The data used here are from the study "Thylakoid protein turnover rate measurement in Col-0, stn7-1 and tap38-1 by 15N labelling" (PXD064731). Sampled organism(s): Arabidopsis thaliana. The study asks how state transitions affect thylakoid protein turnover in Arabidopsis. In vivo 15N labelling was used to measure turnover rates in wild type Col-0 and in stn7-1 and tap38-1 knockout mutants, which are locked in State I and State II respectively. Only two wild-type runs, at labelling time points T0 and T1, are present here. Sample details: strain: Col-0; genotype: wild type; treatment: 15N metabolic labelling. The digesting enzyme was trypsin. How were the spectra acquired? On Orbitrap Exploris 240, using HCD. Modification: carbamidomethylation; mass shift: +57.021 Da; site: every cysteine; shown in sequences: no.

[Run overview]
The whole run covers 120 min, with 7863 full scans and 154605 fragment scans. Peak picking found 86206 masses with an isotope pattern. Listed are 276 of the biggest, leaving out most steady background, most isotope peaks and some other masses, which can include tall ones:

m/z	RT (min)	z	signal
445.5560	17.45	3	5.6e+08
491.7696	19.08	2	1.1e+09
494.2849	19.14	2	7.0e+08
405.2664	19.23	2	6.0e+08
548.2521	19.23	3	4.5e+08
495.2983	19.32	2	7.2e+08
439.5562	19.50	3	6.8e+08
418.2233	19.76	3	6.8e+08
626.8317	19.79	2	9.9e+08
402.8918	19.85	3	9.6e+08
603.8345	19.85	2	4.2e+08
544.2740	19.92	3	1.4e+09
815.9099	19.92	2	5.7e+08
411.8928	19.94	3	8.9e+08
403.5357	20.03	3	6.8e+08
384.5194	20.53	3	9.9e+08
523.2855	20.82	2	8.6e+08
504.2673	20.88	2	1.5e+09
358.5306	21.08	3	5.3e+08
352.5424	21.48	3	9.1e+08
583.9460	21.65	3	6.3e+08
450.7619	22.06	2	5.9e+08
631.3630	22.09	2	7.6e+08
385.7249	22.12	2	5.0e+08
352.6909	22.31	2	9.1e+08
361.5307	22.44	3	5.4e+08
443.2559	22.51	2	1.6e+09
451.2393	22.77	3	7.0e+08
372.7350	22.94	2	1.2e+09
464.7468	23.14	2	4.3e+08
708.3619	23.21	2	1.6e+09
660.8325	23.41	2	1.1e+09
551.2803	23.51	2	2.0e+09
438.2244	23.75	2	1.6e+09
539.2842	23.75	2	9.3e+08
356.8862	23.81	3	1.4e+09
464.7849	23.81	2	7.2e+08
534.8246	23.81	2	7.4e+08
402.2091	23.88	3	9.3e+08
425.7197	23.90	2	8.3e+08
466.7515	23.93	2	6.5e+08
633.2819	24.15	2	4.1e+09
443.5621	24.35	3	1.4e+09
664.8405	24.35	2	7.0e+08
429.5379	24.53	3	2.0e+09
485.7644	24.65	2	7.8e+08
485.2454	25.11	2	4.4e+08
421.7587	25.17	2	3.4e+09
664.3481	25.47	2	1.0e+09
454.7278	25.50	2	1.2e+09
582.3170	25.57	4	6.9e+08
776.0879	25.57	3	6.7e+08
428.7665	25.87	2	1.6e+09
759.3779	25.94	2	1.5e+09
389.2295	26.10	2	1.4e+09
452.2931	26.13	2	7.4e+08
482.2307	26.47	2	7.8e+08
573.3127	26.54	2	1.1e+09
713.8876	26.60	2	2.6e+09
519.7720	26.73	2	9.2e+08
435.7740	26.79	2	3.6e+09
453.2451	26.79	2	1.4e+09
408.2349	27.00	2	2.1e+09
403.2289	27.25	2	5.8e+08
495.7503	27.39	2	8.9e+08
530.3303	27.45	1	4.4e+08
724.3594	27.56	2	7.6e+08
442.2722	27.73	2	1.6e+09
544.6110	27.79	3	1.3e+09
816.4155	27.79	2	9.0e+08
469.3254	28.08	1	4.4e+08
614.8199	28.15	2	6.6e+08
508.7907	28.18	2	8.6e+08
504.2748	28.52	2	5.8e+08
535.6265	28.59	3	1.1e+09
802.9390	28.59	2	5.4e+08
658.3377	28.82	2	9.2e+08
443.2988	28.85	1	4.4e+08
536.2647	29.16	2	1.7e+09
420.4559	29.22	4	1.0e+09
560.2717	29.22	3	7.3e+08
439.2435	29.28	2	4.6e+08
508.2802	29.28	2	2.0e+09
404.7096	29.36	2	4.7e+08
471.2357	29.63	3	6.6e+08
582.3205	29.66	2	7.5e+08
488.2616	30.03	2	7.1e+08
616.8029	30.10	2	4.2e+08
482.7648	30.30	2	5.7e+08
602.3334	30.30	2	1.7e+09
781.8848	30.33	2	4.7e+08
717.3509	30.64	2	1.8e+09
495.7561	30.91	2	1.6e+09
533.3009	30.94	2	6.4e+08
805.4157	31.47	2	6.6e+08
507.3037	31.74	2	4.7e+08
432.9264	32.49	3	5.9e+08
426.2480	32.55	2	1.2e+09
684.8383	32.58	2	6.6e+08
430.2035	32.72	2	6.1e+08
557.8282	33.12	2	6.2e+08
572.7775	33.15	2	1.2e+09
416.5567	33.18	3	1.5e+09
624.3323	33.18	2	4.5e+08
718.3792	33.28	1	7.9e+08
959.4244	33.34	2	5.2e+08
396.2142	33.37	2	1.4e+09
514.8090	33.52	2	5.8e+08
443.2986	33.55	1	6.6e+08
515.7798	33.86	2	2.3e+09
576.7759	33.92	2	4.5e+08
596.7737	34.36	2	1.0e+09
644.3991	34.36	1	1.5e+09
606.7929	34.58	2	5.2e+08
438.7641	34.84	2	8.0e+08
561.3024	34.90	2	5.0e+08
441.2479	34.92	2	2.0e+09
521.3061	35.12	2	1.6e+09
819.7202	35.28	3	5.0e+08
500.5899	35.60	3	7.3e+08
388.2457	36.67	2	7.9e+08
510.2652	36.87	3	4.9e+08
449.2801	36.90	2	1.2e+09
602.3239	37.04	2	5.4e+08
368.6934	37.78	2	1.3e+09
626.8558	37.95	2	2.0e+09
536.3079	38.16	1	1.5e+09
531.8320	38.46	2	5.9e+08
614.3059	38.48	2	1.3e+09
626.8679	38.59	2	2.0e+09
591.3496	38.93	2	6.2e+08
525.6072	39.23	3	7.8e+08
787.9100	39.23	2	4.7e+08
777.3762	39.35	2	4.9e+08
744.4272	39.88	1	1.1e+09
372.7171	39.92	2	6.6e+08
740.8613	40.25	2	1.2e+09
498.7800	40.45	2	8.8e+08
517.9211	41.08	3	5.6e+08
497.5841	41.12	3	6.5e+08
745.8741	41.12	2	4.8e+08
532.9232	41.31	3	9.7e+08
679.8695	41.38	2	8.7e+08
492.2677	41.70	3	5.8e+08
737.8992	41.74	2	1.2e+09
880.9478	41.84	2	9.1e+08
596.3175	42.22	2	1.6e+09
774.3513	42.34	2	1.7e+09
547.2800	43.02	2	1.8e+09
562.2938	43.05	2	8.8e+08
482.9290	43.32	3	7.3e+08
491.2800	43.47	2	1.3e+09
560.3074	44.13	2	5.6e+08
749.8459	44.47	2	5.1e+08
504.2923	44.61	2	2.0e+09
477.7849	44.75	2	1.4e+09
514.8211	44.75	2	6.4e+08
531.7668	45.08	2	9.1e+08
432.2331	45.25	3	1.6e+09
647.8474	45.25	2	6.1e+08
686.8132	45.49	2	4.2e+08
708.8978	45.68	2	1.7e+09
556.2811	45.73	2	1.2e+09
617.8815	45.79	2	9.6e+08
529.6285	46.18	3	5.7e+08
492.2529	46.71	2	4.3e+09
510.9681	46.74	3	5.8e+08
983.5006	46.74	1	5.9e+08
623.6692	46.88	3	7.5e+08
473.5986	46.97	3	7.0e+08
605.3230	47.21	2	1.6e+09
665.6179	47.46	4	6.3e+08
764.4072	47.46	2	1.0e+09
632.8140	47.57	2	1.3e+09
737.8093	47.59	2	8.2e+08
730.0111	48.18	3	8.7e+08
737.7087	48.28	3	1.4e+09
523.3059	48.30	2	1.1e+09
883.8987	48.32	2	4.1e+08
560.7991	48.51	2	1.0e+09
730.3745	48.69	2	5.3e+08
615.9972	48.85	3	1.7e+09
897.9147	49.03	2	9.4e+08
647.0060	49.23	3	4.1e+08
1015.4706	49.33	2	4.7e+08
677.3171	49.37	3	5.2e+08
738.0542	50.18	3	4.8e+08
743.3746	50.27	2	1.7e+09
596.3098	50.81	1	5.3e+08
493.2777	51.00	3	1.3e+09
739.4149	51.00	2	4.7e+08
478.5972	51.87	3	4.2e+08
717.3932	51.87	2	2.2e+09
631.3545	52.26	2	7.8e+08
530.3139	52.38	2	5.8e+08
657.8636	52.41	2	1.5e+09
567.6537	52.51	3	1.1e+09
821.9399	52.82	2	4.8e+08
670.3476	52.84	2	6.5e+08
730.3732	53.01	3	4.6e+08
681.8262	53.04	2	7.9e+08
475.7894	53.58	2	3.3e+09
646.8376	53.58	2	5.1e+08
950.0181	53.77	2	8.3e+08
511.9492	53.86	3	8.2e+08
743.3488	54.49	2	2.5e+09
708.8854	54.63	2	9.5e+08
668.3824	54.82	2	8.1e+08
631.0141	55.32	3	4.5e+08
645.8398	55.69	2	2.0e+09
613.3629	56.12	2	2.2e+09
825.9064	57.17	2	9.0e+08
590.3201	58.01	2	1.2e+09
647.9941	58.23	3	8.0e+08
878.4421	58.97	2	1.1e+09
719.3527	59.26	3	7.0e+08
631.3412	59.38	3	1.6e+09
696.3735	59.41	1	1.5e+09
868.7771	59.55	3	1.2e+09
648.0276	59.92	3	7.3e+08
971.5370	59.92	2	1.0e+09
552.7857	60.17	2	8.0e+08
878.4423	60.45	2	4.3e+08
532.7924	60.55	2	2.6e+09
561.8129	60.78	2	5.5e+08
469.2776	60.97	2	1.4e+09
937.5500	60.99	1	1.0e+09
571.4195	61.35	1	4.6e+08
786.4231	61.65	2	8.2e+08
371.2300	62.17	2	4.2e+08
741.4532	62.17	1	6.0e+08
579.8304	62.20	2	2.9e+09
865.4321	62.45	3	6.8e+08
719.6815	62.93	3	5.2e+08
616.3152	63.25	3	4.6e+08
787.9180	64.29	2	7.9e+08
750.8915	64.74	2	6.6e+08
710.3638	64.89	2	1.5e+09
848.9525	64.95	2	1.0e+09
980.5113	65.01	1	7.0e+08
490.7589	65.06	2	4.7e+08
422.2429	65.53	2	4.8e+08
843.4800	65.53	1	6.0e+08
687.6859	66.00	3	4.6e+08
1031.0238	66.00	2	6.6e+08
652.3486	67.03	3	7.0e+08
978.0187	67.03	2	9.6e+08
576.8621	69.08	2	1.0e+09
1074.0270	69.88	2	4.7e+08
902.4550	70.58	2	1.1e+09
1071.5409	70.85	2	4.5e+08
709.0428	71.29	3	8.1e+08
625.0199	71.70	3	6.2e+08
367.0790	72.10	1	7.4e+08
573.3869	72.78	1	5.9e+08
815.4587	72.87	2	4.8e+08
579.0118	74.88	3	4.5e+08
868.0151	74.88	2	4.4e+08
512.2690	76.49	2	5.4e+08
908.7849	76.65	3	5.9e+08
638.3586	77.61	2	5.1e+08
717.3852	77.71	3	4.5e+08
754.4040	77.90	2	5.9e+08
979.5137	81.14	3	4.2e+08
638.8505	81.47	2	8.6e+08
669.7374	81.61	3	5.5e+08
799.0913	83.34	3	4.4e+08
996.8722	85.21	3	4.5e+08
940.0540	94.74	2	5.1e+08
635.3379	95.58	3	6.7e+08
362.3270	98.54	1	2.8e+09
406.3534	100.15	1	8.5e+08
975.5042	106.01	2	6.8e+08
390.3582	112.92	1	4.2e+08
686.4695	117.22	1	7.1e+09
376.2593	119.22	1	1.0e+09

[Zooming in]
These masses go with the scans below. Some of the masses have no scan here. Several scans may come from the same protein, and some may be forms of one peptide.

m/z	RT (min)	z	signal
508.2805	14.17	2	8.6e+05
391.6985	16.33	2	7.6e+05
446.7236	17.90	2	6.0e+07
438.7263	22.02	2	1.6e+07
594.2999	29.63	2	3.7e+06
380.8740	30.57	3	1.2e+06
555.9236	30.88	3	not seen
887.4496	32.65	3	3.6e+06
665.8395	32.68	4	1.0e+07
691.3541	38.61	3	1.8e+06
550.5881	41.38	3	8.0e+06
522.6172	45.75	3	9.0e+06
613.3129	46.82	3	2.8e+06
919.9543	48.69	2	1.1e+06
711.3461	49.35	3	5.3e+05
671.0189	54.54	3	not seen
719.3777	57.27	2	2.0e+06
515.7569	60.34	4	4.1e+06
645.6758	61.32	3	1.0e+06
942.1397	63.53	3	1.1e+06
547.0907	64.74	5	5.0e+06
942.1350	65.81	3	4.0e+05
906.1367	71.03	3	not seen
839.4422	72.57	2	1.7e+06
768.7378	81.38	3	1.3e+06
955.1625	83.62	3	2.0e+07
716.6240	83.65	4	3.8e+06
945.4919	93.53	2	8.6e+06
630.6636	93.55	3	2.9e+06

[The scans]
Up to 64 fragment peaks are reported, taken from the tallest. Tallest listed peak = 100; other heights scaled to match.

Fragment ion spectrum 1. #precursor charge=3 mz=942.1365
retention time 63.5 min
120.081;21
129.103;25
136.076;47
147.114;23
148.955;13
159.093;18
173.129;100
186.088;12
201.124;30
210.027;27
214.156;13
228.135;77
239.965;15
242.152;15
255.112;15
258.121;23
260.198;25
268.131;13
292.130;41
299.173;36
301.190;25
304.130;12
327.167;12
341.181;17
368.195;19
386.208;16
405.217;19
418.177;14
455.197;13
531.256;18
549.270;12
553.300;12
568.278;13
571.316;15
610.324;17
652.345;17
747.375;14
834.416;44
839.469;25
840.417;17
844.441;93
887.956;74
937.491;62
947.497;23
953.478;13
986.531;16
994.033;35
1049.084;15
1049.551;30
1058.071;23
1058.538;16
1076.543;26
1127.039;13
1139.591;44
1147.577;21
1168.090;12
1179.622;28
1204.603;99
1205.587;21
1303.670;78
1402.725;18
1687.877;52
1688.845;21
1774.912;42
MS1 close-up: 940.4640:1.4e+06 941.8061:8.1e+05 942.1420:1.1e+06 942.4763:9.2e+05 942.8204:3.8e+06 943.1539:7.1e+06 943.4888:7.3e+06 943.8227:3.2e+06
Ion assignments:
ion	m/z
y1+ +K	147.114
y2+ +I	260.198
y10+	1179.622
y19++	1127.039
b2+ +TV	201.124
y1-H2O+	129.103
b4-H2O+	327.167
a2+	173.129
immonium Y	136.076
immonium W	159.093
Plausible peptides: {"TVSGIINGMDVQEWNPSTDKYIDIK as its M+1 isotope": "55%", "another sequence or form": "45%"}
Protein: Granule-bound starch synthase 1, chloroplastic/amyloplastic (GBSS1, Q9MAQ0), if the peptide is right

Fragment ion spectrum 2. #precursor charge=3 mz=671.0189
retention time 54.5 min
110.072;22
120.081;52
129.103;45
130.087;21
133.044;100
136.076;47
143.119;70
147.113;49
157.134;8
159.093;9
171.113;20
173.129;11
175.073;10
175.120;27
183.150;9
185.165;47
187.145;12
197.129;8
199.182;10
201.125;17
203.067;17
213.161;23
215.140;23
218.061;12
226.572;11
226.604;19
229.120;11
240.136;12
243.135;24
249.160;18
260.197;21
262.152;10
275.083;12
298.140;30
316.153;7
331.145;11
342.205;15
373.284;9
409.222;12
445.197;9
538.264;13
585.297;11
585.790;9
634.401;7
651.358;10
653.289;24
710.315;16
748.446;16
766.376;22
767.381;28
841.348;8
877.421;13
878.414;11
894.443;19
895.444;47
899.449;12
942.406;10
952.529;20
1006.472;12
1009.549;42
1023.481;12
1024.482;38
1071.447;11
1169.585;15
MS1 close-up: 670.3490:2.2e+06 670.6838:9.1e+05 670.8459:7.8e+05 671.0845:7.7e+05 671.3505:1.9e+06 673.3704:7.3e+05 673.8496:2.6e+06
Ion assignments:
ion	m/z
y1+ +R	175.120
y6+	710.315
y7+ +M	841.348
y8+ +T	942.406
y9+ +E	1071.447
b2+ +IV	213.161
b3+ +E	342.205
a2+	185.165
immonium F	120.081
Plausible peptides: {"IVEILLEKETMSGDEFR as its M+2 isotope": "90%"}
Protein: ATP-dependent zinc metalloprotease FTSH 8, chloroplastic (FTSH8, Q8W585)

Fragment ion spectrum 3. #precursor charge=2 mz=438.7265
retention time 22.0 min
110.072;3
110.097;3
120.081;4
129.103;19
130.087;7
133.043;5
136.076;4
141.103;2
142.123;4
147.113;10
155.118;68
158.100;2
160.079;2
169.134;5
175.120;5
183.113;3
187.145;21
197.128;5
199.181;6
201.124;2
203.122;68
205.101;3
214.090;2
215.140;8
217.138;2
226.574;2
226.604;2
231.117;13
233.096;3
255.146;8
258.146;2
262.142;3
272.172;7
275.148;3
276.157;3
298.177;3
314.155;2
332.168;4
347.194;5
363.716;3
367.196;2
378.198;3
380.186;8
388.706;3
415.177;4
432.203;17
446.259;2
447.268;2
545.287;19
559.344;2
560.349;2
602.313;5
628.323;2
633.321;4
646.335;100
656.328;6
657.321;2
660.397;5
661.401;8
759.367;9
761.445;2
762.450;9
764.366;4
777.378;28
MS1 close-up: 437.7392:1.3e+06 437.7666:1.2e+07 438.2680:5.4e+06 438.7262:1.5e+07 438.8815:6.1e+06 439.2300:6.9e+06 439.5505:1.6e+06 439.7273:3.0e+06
Ion assignments:
ion	m/z
y1+ +R	175.120
y2+ +P	272.172
y3+ +C	432.203
y4+ +I	545.287
y5+ +T	646.335
y6+ +M	777.378
b2+ +VM	231.117
b3+ +T	332.168
y2-NH3+	255.146
y3-NH3+	415.177
y5-H2O+	628.323
y6-H2O+	759.367
y6-H2O++	380.186
b3-H2O+	314.155
a2+	203.122
internal TI-CO	187.145
internal TI-H2O	197.128
internal MT-CO	205.101
internal TI	215.140
internal MT	233.096
immonium C(cam)	133.043
Plausible peptides: {"VMTICPR": "99%"}
Protein: Granule-bound starch synthase 1, chloroplastic/amyloplastic (GBSS1, Q9MAQ0)

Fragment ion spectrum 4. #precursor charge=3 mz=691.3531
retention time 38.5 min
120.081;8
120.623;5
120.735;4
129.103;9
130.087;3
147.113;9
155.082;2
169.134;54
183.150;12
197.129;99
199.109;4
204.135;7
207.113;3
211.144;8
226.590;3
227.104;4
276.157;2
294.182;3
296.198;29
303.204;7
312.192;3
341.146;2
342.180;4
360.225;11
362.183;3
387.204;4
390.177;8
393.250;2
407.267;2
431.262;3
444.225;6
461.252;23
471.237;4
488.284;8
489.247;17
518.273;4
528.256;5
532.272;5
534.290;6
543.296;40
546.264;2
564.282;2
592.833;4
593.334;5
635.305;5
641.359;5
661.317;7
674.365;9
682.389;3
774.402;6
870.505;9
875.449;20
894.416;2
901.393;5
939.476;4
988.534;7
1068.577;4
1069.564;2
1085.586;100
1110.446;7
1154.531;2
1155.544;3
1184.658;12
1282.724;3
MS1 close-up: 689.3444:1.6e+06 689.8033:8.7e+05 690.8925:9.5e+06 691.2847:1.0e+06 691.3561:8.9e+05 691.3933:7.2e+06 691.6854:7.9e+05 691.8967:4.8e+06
Ion assignments:
ion	m/z
y1+ +K	147.113
y8+	870.505
b11+	901.393
y1-H2O+	129.103
y1-NH3+	130.087
immonium F	120.081
Plausible peptides: {"RSSGGMGGPGGPGFPLQIGQSK": "60%", "another sequence or form": "40%"}
Protein: ATP-dependent zinc metalloprotease FTSH 8, chloroplastic (FTSH8, Q8W585), if the peptide is right
Probable second peptide in the scan: VPVPLTLEQQEK/2 at m/z 690.89, with b2+ 197.129, y2+ 276.157, b3+ 296.198, b4+ 393.250, y4+ 532.272, y5+ 661.317, y6+ 774.402, y7+ 875.449, y8+ 988.534, y9+ 1085.586, y10+ 1184.658

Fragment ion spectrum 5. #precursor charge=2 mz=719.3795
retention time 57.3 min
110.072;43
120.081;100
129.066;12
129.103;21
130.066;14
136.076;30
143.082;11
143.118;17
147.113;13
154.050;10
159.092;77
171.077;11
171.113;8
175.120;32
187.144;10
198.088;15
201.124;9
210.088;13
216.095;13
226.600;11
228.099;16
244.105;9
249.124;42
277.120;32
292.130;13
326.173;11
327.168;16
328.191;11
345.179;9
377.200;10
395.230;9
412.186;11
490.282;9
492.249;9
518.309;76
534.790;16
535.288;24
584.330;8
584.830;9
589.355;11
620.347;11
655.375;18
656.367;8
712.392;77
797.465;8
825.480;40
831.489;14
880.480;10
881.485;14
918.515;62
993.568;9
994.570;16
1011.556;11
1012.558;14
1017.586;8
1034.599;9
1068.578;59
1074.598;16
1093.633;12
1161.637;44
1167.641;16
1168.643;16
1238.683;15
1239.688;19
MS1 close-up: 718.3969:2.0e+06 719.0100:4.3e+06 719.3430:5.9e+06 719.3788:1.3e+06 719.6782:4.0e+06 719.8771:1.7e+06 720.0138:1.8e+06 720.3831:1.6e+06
Ion assignments:
ion	m/z
y1+ +R	175.120
y3+ +AM	377.200
y4+ +I	490.282
y5+ +V	589.355
y7+ +LE	831.489
y8+ +S	918.515
y9+ +V	1017.586
y10+ +G	1074.598
y11+ +S	1161.637
b2+ +FE	277.120
a2+	249.124
immonium F	120.081
Plausible peptides: {"FESGVSLEVIAMR": "99%"}
Protein: ATP-dependent zinc metalloprotease FTSH 8, chloroplastic (FTSH8, Q8W585)

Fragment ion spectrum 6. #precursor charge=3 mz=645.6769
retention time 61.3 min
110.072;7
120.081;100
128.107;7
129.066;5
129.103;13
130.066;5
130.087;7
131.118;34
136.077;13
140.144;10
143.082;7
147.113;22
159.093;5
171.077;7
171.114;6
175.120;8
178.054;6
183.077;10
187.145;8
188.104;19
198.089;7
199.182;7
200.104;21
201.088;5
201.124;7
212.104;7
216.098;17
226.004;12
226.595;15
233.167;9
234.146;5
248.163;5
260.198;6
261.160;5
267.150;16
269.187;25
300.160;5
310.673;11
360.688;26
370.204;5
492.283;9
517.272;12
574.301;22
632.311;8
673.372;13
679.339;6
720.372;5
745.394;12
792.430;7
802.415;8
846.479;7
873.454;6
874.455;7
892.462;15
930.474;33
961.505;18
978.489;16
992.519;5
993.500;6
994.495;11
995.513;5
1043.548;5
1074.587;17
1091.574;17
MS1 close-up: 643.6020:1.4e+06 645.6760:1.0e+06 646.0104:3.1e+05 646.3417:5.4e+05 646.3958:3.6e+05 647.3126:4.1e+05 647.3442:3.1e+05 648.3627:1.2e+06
Ion assignments:
ion	m/z
y1+ +K	147.113
y2+ +S	234.146
y4+ +PW	517.272
y5+ +G	574.301
y6+ +V	673.372
y7+ +E	802.415
y8+ +A	873.454
y9+ +G	930.474
y10+ +I	1043.548
b6+	632.311
b7+ +I	745.394
b8+ +F	892.462
y1-H2O+	129.103
y1-NH3+	130.087
b8-H2O+	874.455
immonium F	120.081
immonium W	159.093
Plausible peptides: {"EKGMSVIFIGAEVGPWSK": "99%"}
Protein: Granule-bound starch synthase 1, chloroplastic/amyloplastic (GBSS1, Q9MAQ0)

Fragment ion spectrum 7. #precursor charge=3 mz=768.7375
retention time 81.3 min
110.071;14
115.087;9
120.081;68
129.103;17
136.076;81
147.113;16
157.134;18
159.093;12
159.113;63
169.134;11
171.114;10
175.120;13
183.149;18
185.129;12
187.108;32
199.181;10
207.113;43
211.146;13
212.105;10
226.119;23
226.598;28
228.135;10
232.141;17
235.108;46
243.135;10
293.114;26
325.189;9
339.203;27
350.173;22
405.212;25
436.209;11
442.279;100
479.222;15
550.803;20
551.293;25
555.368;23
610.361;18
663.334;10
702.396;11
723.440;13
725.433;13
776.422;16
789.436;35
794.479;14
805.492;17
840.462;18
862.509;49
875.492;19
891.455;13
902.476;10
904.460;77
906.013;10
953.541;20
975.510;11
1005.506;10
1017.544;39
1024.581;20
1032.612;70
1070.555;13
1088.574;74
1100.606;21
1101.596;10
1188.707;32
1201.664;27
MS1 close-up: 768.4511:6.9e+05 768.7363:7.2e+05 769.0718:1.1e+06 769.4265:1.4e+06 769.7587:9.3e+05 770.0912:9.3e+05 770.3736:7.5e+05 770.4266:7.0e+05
Ion assignments:
ion	m/z
y1+ +K	147.113
y4+ +N(deam)SS	436.209
y6+ +NL	663.334
y7+ +L	776.422
y8+ +V	875.492
y10+ +PQ	1100.606
y10++	550.803
b2+ +FS	235.108
b8+	891.455
y1-H2O+	129.103
y20-NH3++	1070.555
a2+	207.113
immonium F	120.081
Plausible peptides: {"FSLLCQAALEAPQVLNLN(deam)SSK": "75%", "another sequence or form": "25%"}
Protein: Granule-bound starch synthase 1, chloroplastic/amyloplastic (GBSS1, Q9MAQ0), if the peptide is right

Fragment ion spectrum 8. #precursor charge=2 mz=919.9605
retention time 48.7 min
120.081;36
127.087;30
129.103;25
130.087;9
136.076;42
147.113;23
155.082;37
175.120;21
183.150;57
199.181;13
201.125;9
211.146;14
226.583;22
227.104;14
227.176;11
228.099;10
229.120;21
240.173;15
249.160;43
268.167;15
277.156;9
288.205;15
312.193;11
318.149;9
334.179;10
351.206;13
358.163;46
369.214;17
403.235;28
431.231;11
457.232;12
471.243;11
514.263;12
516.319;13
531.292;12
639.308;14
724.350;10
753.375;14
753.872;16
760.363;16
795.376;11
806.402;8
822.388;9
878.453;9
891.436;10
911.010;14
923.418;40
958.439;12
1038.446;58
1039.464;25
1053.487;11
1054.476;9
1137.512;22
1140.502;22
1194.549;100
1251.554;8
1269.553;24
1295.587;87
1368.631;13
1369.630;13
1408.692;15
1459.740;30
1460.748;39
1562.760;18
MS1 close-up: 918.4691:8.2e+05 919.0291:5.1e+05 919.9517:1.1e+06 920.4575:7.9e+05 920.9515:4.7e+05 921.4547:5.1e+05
Ion assignments:
ion	m/z
y1+ +R	175.120
y2+ +L	288.205
y4+ +NQ(deam)	531.292
y6+ +ND	760.363
y7+ +Y	923.418
y8+ +D	1038.446
y9+ +V	1137.512
y10+ +G	1194.549
y11+ +T	1295.587
y12+ +I	1408.692
y13++ +P	753.375
y14+ +G	1562.760
b2+ +IY	277.156
b3+ +G	334.179
b4+ +P	431.231
y4-NH3+	514.263
a2+	249.160
a4+	403.235
internal GPI	268.167
internal PIT	312.193
internal YGP	318.149
internal GPIT	369.214
immonium Y	136.076
y13++ 13C	753.872
Plausible peptides: {"IYGPITGVDYNDNQ(deam)LR": "80%", "IYGPITGVDYNDN(deam)QLR": "20%"}
Protein: Granule-bound starch synthase 1, chloroplastic/amyloplastic (GBSS1, Q9MAQ0)

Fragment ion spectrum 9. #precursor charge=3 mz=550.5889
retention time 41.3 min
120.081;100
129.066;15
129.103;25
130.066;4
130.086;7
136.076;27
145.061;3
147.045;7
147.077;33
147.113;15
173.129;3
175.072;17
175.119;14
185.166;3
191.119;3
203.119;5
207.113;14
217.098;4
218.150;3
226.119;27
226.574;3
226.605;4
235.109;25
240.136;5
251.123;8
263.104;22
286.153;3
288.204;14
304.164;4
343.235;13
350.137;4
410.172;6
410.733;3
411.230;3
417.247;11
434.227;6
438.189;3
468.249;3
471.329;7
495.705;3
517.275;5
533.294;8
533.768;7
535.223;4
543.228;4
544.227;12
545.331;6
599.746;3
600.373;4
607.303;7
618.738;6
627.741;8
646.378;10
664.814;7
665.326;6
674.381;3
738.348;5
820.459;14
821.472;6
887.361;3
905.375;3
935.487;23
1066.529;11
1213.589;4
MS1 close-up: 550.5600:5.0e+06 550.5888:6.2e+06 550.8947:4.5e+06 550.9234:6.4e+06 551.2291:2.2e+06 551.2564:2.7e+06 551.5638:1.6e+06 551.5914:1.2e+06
Ion assignments:
ion	m/z
y1+ +K	147.113
y3+ +PV	343.235
y4+ +K	471.329
y5+ +E	600.373
y7+ +GY	820.459
y7++	410.733
y8+ +D	935.487
y8++	468.249
y9+ +M	1066.529
y9++	533.768
y10+ +F	1213.589
y10++	607.303
y11++ +D	664.814
y12++ +F	738.348
b2+ +SS	175.072
y1-H2O+	129.103
y1-NH3+	130.086
a2+	147.077
internal SF-CO	207.113
internal SF-H2O	217.098
internal SF	235.109
internal FD	263.104
internal SFD	350.137
internal FDF	410.172
immonium F	120.081
immonium Y	136.076
Plausible peptides: {"SSFDFMDGYEKPVK": "99%"}
Protein: Granule-bound starch synthase 1, chloroplastic/amyloplastic (GBSS1, Q9MAQ0)

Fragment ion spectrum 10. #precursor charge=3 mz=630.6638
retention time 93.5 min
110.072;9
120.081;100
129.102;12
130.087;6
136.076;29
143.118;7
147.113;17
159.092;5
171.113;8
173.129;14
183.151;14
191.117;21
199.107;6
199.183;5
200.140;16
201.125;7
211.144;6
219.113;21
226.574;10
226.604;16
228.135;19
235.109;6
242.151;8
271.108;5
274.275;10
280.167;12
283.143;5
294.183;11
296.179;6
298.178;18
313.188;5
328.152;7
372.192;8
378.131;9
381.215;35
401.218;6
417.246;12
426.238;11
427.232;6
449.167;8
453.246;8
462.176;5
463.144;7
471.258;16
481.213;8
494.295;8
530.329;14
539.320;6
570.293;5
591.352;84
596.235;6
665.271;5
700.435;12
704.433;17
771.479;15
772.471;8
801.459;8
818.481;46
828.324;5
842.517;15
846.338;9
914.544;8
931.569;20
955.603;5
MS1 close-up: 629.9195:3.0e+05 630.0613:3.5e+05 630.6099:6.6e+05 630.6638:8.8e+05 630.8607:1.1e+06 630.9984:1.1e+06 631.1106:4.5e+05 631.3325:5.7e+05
Ion assignments:
ion	m/z
y1+ +K	147.113
y2+ +F	294.183
y3+ +S	381.215
y4+ +I	494.295
y5+ +P	591.352
y5++	296.179
y6+ +L	704.433
y7+ +N	818.481
y8+ +L	931.569
b2+ +FA	219.113
b4+ +FD	481.213
b5+ +D	596.235
b7+ +YS	846.338
y1-H2O+	129.102
y1-NH3+	130.087
y7-NH3+	801.459
y8-NH3+	914.544
b7-H2O+	828.324
a2+	191.117
internal SL-CO	173.129
internal LP-CO	183.151
internal LN-CO	200.140
internal SL	201.125
internal LP	211.144
internal LN	228.135
internal SF	235.109
internal PIS-H2O	280.167
internal PIS	298.178
internal FDD	378.131
internal AFDD	449.167
immonium F	120.081
immonium Y	136.076
Plausible peptides: {"FAFDDYSLLNLPISFK": "99%"}
Protein: Granule-bound starch synthase 1, chloroplastic/amyloplastic (GBSS1, Q9MAQ0)

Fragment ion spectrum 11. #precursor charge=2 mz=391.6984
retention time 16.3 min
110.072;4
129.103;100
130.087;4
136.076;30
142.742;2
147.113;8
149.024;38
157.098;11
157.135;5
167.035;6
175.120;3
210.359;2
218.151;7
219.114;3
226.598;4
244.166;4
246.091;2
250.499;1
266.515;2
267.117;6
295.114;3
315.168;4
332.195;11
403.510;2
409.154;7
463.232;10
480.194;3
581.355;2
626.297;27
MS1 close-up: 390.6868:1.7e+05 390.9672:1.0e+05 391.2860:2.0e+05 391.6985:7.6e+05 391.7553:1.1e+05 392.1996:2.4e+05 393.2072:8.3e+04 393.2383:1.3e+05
Ion assignments:
ion	m/z
y1+ +K	147.113
y2+ +A	218.151
y3+ +N	332.195
y4+ +M	463.232
y5+ +Y	626.297
b2+ +GV	157.098
y1-NH3+	130.087
y3-NH3+	315.168
a2+	129.103
internal MN	246.091
internal YM-CO	267.117
internal YM	295.114
internal YMN	409.154
internal YMNA	480.194
immonium Y	136.076
Plausible peptides: {"GVYMNAK": "99%"}
Protein: Granule-bound starch synthase 1, chloroplastic/amyloplastic (GBSS1, Q9MAQ0)

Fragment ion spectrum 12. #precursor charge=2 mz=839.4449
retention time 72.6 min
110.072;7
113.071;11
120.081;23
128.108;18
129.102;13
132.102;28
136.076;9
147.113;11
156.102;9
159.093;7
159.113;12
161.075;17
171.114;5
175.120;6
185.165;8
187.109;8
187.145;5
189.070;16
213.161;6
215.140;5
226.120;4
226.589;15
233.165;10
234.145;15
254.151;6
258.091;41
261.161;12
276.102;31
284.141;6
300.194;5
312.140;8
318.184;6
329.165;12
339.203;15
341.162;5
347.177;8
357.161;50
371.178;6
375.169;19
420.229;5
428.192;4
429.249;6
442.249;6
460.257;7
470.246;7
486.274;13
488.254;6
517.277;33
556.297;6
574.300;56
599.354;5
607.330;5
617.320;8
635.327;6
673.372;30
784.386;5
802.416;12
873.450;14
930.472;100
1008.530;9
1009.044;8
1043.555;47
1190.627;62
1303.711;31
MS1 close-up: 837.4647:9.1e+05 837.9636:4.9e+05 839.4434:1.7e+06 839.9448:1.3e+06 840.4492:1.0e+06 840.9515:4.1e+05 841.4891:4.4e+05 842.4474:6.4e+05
Compared with scan 6, this peptide measures about 257.13 Da lighter. Recurring here: scan 6's y2+, y4+, y5+, y6+, y7+, y8+, y9+ and y10+. Shifted by that mass: that scan's b6+ to 375.169 (b4+ here), b7+ to 488.254 (b5+ here), b8+ to 635.327 (b6+ here).
Ion assignments:
ion	m/z
y1+ +K	147.113
y2+ +S	234.145
y3+ +W	420.229
y4+ +P	517.277
y5+ +G	574.300
y6+ +V	673.372
y7+ +E	802.416
y8+ +A	873.450
y9+ +G	930.472
y10+ +I	1043.555
y11+ +F	1190.627
y12+ +I	1303.711
b2+ +GM	189.070
b3+ +S	276.102
b4+ +V	375.169
b5+ +I	488.254
b6+ +F	635.327
y1-H2O+	129.102
y5-H2O+	556.297
b3-H2O+	258.091
b4-H2O+	357.161
b5-H2O+	470.246
b6-H2O+	617.320
a2+	161.075
a4+	347.177
a5+	460.257
a6+	607.330
internal SV-CO	159.113
internal IG	171.114
internal VI-CO	185.165
internal SV	187.109
internal VI	213.161
internal IF-CO	233.165
internal VGP	254.151
internal IF	261.161
internal PW	284.141
internal SVI	300.194
internal FIG	318.184
internal GPW	341.162
internal GPWS	428.192
immonium F	120.081
immonium W	159.093
Plausible peptides: {"GMSVIFIGAEVGPWSK": "99%"}
Protein: Granule-bound starch synthase 1, chloroplastic/amyloplastic (GBSS1, Q9MAQ0)

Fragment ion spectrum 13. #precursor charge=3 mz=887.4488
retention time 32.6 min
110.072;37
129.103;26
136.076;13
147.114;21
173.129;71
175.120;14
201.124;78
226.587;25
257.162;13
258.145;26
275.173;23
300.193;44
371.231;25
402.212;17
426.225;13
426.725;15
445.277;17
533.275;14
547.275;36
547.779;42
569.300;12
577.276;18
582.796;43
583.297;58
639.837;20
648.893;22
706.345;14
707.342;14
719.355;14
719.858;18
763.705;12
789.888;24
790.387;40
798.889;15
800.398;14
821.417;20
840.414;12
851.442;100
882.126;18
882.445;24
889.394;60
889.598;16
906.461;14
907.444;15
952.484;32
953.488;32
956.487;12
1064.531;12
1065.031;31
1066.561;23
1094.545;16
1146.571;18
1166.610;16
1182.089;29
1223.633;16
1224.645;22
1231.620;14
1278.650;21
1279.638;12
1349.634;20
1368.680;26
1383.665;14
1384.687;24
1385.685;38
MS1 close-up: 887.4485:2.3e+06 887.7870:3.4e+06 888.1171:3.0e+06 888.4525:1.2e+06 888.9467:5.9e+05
Ion assignments:
ion	m/z
y1+ +K	147.114
y2+ +Q	275.173
y4+ +AV	445.277
y8+	851.442
y8++	426.225
y9+ +T	952.484
y11+ +TL	1166.610
y12+ +G	1223.633
y13+ +C	1383.665
b2+ +SL	201.124
b3+ +V	300.193
b4+ +A	371.231
b7+ +YHE	800.398
b9+ +VG	956.487
b10++ +H	547.275
b11++ +A	582.796
b13++ +IC	719.355
y1-H2O+	129.103
y2-H2O+	257.162
y2-NH3+	258.145
y24-NH3++	1278.650
b11-H2O+	1146.571
a2+	173.129
internal PGHDAV	577.276
immonium H	110.072
immonium Y	136.076
b10++ 13C	547.779
b11++ 13C	583.297
b13++ 13C	719.858
y9+ 13C	953.488
y12+ 13C	1224.645
Plausible peptides: {"SLVAYHEVGHAICGTLTPGHDAVQK": "99%"}
Protein: ATP-dependent zinc metalloprotease FTSH 8, chloroplastic (FTSH8, Q8W585)

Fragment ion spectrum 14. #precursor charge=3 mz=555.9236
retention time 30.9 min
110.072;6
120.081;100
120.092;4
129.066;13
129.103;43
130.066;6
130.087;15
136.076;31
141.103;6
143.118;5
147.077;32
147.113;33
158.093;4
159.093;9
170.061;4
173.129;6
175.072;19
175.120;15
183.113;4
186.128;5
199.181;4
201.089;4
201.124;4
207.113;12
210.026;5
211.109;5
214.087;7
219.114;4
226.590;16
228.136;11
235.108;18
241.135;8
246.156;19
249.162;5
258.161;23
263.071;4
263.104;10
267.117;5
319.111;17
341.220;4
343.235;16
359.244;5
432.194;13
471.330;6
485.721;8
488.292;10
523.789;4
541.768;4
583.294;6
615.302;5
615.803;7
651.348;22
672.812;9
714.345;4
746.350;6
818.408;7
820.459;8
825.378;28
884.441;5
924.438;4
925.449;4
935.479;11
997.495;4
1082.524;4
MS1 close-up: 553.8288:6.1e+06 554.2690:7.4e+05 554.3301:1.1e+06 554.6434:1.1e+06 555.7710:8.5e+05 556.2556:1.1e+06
Against scan 9, the neutral mass is about 16.00 Da heavier. Shared peaks include scan 9's b2+, y1+, y3+, y4+, y7+ and y8+. Moved by the same mass, divided by the ion's charge: scan 9's y9+ to 1082.524, y9++ to 541.768, y10++ to 615.302, y11++ to 672.812, y12++ to 746.350.
Ion assignments:
ion	m/z
y1+ +K	147.113
y3+ +PV	343.235
y4+ +K	471.330
y7+ +GYE	820.459
y8+ +D	935.479
y9+ +M(ox)	1082.524
y9++	541.768
y10++ +F	615.302
y11++ +D	672.812
y12++ +F	746.350
b2+ +SS	175.072
y1-H2O+	129.103
y1-NH3+	130.087
y12-CH4SO++	714.345
a2+	147.077
internal SF-CO	207.113
internal SF	235.108
internal M(ox)D	263.071
internal FD	263.104
immonium F	120.081
immonium Y	136.076
Plausible peptides: {"SSFDFM(ox)DGYEKPVK": "99%"}
Protein: Granule-bound starch synthase 1, chloroplastic/amyloplastic (GBSS1, Q9MAQ0)

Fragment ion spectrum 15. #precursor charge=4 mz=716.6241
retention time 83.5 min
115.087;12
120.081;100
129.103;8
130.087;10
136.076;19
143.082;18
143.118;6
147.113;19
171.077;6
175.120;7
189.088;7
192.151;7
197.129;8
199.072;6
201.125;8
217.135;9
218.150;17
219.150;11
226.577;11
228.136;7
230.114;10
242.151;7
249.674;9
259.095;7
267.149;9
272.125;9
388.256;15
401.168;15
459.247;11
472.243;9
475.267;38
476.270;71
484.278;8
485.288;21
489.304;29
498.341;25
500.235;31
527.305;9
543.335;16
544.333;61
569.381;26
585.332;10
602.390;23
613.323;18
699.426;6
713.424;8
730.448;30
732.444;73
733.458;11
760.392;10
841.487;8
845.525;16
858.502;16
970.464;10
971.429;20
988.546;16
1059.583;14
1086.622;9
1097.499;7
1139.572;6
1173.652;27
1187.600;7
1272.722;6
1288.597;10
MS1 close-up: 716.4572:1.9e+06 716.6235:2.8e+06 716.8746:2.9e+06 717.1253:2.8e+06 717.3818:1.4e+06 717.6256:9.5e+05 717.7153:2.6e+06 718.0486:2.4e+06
Ion assignments:
ion	m/z
y1+ +K	147.113
y2+ +A	218.150
y4+ +GL	388.256
y5+ +T	489.304
y6+ +I	602.390
y7+ +Q	730.448
y8+ +Q	858.502
y10+ +DL	1086.622
y11+ +S	1173.652
y12+ +V	1272.722
b2+ +AA	143.082
b3+ +E	272.125
b4+ +E	401.168
b5+ +V	500.235
b6+ +I	613.323
b7+ +F	760.392
y1-H2O+	129.103
y1-NH3+	130.087
y2-NH3+	201.125
y7-NH3+	713.424
y8-NH3+	841.487
a2+	115.087
a5+	472.243
internal GAV	228.136
internal TGA	230.114
internal LQ	242.151
internal EE	259.095
immonium F	120.081
Plausible peptides: {"AAEEVIFGESEVTTGAVSDLQQITGLAK": "99%"}
Protein: ATP-dependent zinc metalloprotease FTSH 8, chloroplastic (FTSH8, Q8W585)
Probable second peptide in the scan: VPIICTGNDFSTLYAPLIR/3 at m/z 717.39, with y1+ 175.120, b2+ 197.129, y4+ 498.341, y5+ 569.381, y6+ 732.444, y7+ 845.525, b9+ 970.464

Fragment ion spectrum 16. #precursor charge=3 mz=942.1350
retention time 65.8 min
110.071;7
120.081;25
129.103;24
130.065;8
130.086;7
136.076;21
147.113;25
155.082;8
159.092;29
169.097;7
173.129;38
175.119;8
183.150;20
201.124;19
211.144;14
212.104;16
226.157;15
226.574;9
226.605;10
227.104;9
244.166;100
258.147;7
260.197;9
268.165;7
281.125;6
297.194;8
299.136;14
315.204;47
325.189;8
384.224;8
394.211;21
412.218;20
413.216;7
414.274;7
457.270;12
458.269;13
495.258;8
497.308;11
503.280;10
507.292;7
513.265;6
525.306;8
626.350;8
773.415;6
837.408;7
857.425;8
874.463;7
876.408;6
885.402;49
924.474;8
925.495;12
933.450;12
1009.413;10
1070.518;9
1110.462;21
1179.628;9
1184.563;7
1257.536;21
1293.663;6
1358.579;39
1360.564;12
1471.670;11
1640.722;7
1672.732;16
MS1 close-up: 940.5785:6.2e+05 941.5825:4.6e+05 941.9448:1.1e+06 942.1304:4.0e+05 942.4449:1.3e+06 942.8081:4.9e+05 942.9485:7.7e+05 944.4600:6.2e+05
Ion assignments:
ion	m/z
y1+ +K	147.113
y2+ +I	260.197
y10+	1179.628
y11+ +N	1293.663
b2+ +TV	201.124
y1-H2O+	129.103
y1-NH3+	130.086
b11-H2O+	1070.518
a2+	173.129
immonium Y	136.076
immonium W	159.092
Plausible peptides: {"TVSGIIN(deam)GMDVQEWNPSTDKYIDIK": "50%", "TVSGIINGMDVQEWNPSTDKYIDIK as its M+1 isotope": "30%", "TVSGIINGMDVQ(deam)EWNPSTDKYIDIK": "10%", "another sequence or form": "10%"}
Protein: Granule-bound starch synthase 1, chloroplastic/amyloplastic (GBSS1, Q9MAQ0)

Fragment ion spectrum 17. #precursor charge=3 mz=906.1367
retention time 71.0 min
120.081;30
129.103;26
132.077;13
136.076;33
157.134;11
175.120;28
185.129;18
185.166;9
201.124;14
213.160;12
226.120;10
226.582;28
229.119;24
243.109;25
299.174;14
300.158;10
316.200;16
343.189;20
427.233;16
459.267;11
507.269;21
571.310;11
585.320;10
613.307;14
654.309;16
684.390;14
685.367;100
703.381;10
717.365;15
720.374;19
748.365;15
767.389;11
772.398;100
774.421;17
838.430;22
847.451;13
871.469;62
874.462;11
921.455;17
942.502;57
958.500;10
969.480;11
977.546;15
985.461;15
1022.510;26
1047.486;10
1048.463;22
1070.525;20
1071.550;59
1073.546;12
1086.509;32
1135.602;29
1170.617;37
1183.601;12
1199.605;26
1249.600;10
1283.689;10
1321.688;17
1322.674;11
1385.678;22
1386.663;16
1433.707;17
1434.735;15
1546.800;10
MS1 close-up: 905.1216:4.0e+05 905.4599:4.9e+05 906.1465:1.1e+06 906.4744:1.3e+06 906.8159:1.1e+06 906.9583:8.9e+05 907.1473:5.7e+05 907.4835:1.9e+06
Ion assignments:
ion	m/z
y1+ +R	175.120
y4+ +LGN	459.267
y6+ +PE	685.367
y6++	343.189
y7+ +S	772.398
y8+ +V	871.469
y9+ +A	942.502
y10+ +E	1071.550
y11+ +V	1170.617
y12+ +I	1283.689
y20++	1073.546
b2+ +VE	229.119
b5+ +KVD	571.310
b6+ +L	684.390
b7+ +Y	847.451
b11+	1249.600
b13+ +IA	1433.707
b13++	717.365
b14+ +I	1546.800
y8-H2O++	427.233
b8-H2O+	958.500
a2+	201.124
internal IA-CO	157.134
internal IA	185.129
internal IV-CO	185.166
internal IV	213.160
internal VEA	300.158
immonium Y	136.076
Plausible peptides: {"VEKVDLYEN(deam)GTIAIVEAVSPELGNR": "95%"}
Protein: ATP-dependent zinc metalloprotease FTSH 8, chloroplastic (FTSH8, Q8W585)

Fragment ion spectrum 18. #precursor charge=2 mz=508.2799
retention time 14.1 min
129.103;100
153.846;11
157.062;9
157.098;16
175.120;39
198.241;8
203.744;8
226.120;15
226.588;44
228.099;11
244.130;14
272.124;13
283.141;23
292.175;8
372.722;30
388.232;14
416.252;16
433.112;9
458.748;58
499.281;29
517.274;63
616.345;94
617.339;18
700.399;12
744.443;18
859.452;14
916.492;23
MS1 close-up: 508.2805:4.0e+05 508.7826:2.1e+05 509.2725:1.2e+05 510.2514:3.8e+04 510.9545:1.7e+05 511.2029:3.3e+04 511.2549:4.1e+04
Ion assignments:
ion	m/z
y1+ +R	175.120
y3+ +NV	388.232
y4+ +E	517.274
y5+ +V	616.345
y6+ +K	744.443
y6++	372.722
y7+ +D	859.452
y8+ +G	916.492
y8++	458.748
b2+ +VG	157.098
b3+ +D	272.124
b5+ +KV	499.281
a2+	129.103
a3+	244.130
Plausible peptides: {"VGDKVENVR": "99%"}
Protein: Granule-bound starch synthase 1, chloroplastic/amyloplastic (GBSS1, Q9MAQ0)

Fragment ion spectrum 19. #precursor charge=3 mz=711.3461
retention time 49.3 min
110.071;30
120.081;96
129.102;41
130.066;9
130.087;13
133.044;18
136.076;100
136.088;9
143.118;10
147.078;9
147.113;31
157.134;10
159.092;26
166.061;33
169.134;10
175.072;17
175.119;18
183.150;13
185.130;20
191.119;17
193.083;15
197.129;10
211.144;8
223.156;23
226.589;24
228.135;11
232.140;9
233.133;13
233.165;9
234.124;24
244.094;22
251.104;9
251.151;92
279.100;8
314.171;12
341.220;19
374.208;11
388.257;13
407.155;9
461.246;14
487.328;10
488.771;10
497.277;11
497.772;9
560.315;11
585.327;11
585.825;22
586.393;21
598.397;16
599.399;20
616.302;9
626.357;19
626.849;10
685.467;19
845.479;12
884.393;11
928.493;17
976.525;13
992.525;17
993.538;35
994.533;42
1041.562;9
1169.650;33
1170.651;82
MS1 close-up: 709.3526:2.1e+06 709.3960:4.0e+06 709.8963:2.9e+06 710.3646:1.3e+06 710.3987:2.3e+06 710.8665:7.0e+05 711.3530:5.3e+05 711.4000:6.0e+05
Ion assignments:
ion	m/z
y1+ +K	147.113
y3+ +QI	388.257
y4+ +V	487.328
y5+ +V	586.393
y6+ +V	685.467
y7+ +C	845.479
b2+ +YD	279.100
b3+ +Q	407.155
b7+	884.393
y1-H2O+	129.102
y1-NH3+	130.087
a2+	251.104
internal VQI	341.220
immonium C(cam)	133.044
immonium Y	136.076
immonium W	159.092
Plausible peptides: {"YDQYKDAWDTCVVVQIK as its M+1 isotope": "98%"}
Protein: Granule-bound starch synthase 1, chloroplastic/amyloplastic (GBSS1, Q9MAQ0)

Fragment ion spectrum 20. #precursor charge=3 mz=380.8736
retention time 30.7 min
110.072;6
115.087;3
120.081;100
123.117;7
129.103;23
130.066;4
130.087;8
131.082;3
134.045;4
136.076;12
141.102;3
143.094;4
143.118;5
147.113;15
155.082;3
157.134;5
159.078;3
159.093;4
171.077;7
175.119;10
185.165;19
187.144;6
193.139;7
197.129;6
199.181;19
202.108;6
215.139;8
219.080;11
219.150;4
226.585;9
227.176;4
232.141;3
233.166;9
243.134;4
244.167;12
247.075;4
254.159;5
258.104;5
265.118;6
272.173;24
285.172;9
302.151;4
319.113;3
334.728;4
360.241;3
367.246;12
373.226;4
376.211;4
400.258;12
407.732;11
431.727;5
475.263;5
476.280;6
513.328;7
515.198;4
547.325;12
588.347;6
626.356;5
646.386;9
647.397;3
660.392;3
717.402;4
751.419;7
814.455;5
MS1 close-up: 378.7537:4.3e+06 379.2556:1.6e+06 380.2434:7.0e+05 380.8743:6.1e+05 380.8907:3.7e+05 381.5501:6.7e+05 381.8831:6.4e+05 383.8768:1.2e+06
Ion assignments:
ion	m/z
y1+ +R	175.119
y2+ +G	232.141
y3+ +K	360.241
y4+ +D	475.263
y5+ +L	588.347
y6+ +Y	751.419
y6++	376.211
y7-H2O++	431.727
a2+	233.166
immonium F	120.081
immonium Y	136.076
Plausible peptides: {"FLEYLDKGR": "98%"}
Protein: ATP-dependent zinc metalloprotease FTSH 8, chloroplastic (FTSH8, Q8W585)

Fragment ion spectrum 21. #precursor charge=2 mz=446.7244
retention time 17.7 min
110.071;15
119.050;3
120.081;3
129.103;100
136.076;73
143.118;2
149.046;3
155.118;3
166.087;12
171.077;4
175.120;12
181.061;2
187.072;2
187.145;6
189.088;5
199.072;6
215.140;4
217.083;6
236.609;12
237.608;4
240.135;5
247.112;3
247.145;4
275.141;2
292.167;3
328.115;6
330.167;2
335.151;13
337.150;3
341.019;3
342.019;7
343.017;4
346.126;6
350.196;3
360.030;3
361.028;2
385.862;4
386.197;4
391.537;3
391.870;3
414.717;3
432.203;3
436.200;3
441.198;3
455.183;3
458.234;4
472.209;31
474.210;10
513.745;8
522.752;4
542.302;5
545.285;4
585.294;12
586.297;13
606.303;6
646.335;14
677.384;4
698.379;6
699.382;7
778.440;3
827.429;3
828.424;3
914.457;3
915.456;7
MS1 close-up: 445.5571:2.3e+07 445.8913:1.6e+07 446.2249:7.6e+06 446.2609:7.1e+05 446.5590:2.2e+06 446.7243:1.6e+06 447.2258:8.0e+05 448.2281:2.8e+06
Against scan 3, the neutral mass is about 16.00 Da heavier. Shared peaks include scan 3's y1+, y3+, y4+ and y5+. Moved by the same mass: that scan's b2+ to 247.112.
Ion assignments:
ion	m/z
y1+ +R	175.120
y3+ +CP	432.203
y4+ +I	545.285
y5+ +T	646.335
b2+ +VM(ox)	247.112
Plausible peptides: {"VM(ox)TICPR": "90%"}
Protein: Granule-bound starch synthase 1, chloroplastic/amyloplastic (GBSS1, Q9MAQ0)
Probable second peptide in the scan: YKESELIHCR/3 at m/z 445.56, with b2+ 292.167, y2+ 335.151, y3+ 472.209, y4+ 585.294, y5+ 698.379, y7+ 914.457

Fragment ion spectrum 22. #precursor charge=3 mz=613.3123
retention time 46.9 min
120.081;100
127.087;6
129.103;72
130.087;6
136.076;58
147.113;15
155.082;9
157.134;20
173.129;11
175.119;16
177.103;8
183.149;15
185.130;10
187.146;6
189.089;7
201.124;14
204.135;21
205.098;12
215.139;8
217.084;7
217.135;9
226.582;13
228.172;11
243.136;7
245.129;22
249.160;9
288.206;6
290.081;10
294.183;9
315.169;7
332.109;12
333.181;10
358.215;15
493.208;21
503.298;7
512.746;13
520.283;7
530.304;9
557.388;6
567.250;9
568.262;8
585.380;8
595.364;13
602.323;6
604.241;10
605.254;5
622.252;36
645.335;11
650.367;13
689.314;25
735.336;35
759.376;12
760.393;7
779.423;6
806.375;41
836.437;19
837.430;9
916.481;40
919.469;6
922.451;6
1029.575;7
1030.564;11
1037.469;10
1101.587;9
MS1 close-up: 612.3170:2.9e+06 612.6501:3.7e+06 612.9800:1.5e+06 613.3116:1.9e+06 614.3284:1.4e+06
Ion assignments:
ion	m/z
y1+ +R	175.119
y2+ +L	288.206
y4+ +NQ	530.304
y5+ +D	645.335
y6+ +N	759.376
y7+ +Y	922.451
y8+ +D	1037.469
b9+	916.481
a2+	249.160
immonium Y	136.076
Plausible peptides: {"IYGPITGVDYNDNQLR": "90%"}
Protein: Granule-bound starch synthase 1, chloroplastic/amyloplastic (GBSS1, Q9MAQ0)
Probable second peptide in the scan: KVPFISEDIALECEGK/3 at m/z 612.31, with y1+ 147.113, y2+ 204.135, b2+ 228.172, y3+ 333.181, y4+ 493.208, b5+ 585.380, y5+ 622.252, y6+ 735.336, y7+ 806.375

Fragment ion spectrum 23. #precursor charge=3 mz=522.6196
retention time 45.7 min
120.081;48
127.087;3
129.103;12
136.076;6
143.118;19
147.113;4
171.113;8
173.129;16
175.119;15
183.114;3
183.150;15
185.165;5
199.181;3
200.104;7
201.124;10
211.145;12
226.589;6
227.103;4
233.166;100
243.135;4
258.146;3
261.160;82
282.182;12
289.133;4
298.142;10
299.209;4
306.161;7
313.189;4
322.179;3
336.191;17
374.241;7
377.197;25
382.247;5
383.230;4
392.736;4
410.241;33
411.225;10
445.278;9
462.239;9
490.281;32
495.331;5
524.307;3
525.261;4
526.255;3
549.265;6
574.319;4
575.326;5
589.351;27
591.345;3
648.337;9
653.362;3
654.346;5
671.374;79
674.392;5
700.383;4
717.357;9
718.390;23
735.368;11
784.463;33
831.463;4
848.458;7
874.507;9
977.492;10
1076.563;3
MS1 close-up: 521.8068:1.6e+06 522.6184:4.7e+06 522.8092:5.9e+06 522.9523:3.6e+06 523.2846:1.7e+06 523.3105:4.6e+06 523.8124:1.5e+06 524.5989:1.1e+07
Compared with scan 5, this peptide measures about 128.09 Da heavier. Shared peaks include that scan's y1+, y3+, y4+ and y5+.
Ion assignments:
ion	m/z
y1+ +R	175.119
y2+ +M	306.161
y3+ +A	377.197
y4+ +I	490.281
y5+ +V	589.351
y6+ +E	718.390
b5+	549.265
b6+ +V	648.337
b7+ +S	735.368
b8+ +L	848.458
b9+ +E	977.492
b10+ +V	1076.563
y2-NH3+	289.133
y6-H2O+	700.383
b7-H2O+	717.357
immonium F	120.081
Plausible peptides: {"KFESGVSLEVIAMR": "99%"}
Protein: ATP-dependent zinc metalloprotease FTSH 8, chloroplastic (FTSH8, Q8W585)

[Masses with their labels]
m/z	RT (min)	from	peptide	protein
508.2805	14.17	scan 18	VGDKVENVR	GBSS1
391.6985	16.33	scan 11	GVYMNAK	GBSS1
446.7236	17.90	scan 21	VM(ox)TICPR	GBSS1
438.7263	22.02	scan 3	VMTICPR	GBSS1
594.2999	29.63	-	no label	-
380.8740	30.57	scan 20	FLEYLDKGR	FTSH8
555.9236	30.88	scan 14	SSFDFM(ox)DGYEKPVK	GBSS1
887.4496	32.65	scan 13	SLVAYHEVGHAICGTLTPGHDAVQK	FTSH8
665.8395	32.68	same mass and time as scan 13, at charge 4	SLVAYHEVGHAICGTLTPGHDAVQK	FTSH8
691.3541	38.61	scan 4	RSSGGMGGPGGPGFPLQIGQSK (uncertain)	FTSH8, if the peptide is right
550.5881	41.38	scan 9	SSFDFMDGYEKPVK	GBSS1
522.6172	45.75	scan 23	KFESGVSLEVIAMR	FTSH8
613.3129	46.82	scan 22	IYGPITGVDYNDNQLR	GBSS1
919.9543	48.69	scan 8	IYGPITGVDYNDNQ(deam)LR (site uncertain)	GBSS1
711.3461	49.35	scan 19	YDQYKDAWDTCVVVQIK as its M+1 isotope	GBSS1
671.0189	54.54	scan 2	IVEILLEKETMSGDEFR as its M+2 isotope	FTSH8
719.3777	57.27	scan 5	FESGVSLEVIAMR	FTSH8
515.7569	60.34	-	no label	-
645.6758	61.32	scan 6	EKGMSVIFIGAEVGPWSK	GBSS1
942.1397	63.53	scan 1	TVSGIINGMDVQEWNPSTDKYIDIK as its M+1 isotope (uncertain)	GBSS1, if the peptide is right
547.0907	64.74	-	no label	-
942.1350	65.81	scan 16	TVSGIIN(deam)GMDVQEWNPSTDKYIDIK (modification uncertain)	GBSS1
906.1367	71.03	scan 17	VEKVDLYEN(deam)GTIAIVEAVSPELGNR	FTSH8
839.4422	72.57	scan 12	GMSVIFIGAEVGPWSK	GBSS1
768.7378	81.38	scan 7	FSLLCQAALEAPQVLNLN(deam)SSK (uncertain)	GBSS1, if the peptide is right
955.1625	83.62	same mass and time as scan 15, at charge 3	AAEEVIFGESEVTTGAVSDLQQITGLAK	FTSH8
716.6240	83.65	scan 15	AAEEVIFGESEVTTGAVSDLQQITGLAK	FTSH8
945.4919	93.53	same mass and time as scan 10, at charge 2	FAFDDYSLLNLPISFK	GBSS1
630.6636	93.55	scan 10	FAFDDYSLLNLPISFK	GBSS1

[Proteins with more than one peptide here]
- Scans 2, 5, 13, 15, 17, 20 and 23: 7 peptides of ATP-dependent zinc metalloprotease FTSH 8, chloroplastic (FTSH8, Q8W585). These scans cover residues 90-123, 407-420, 476-500, 541-568 and 640-656 of its 685 residues. Scan 4 may belong here too.
- Scans 3, 6, 8, 9, 10, 11, 12, 14, 16, 18, 19, 21 and 22: 10 peptides of Granule-bound starch synthase 1, chloroplastic/amyloplastic (GBSS1, Q9MAQ0). These scans cover residues 81-98, 120-152, 183-198, 253-259, 273-302 and 348-372 of its 610 residues. Scans 1 and 7 may belong here too.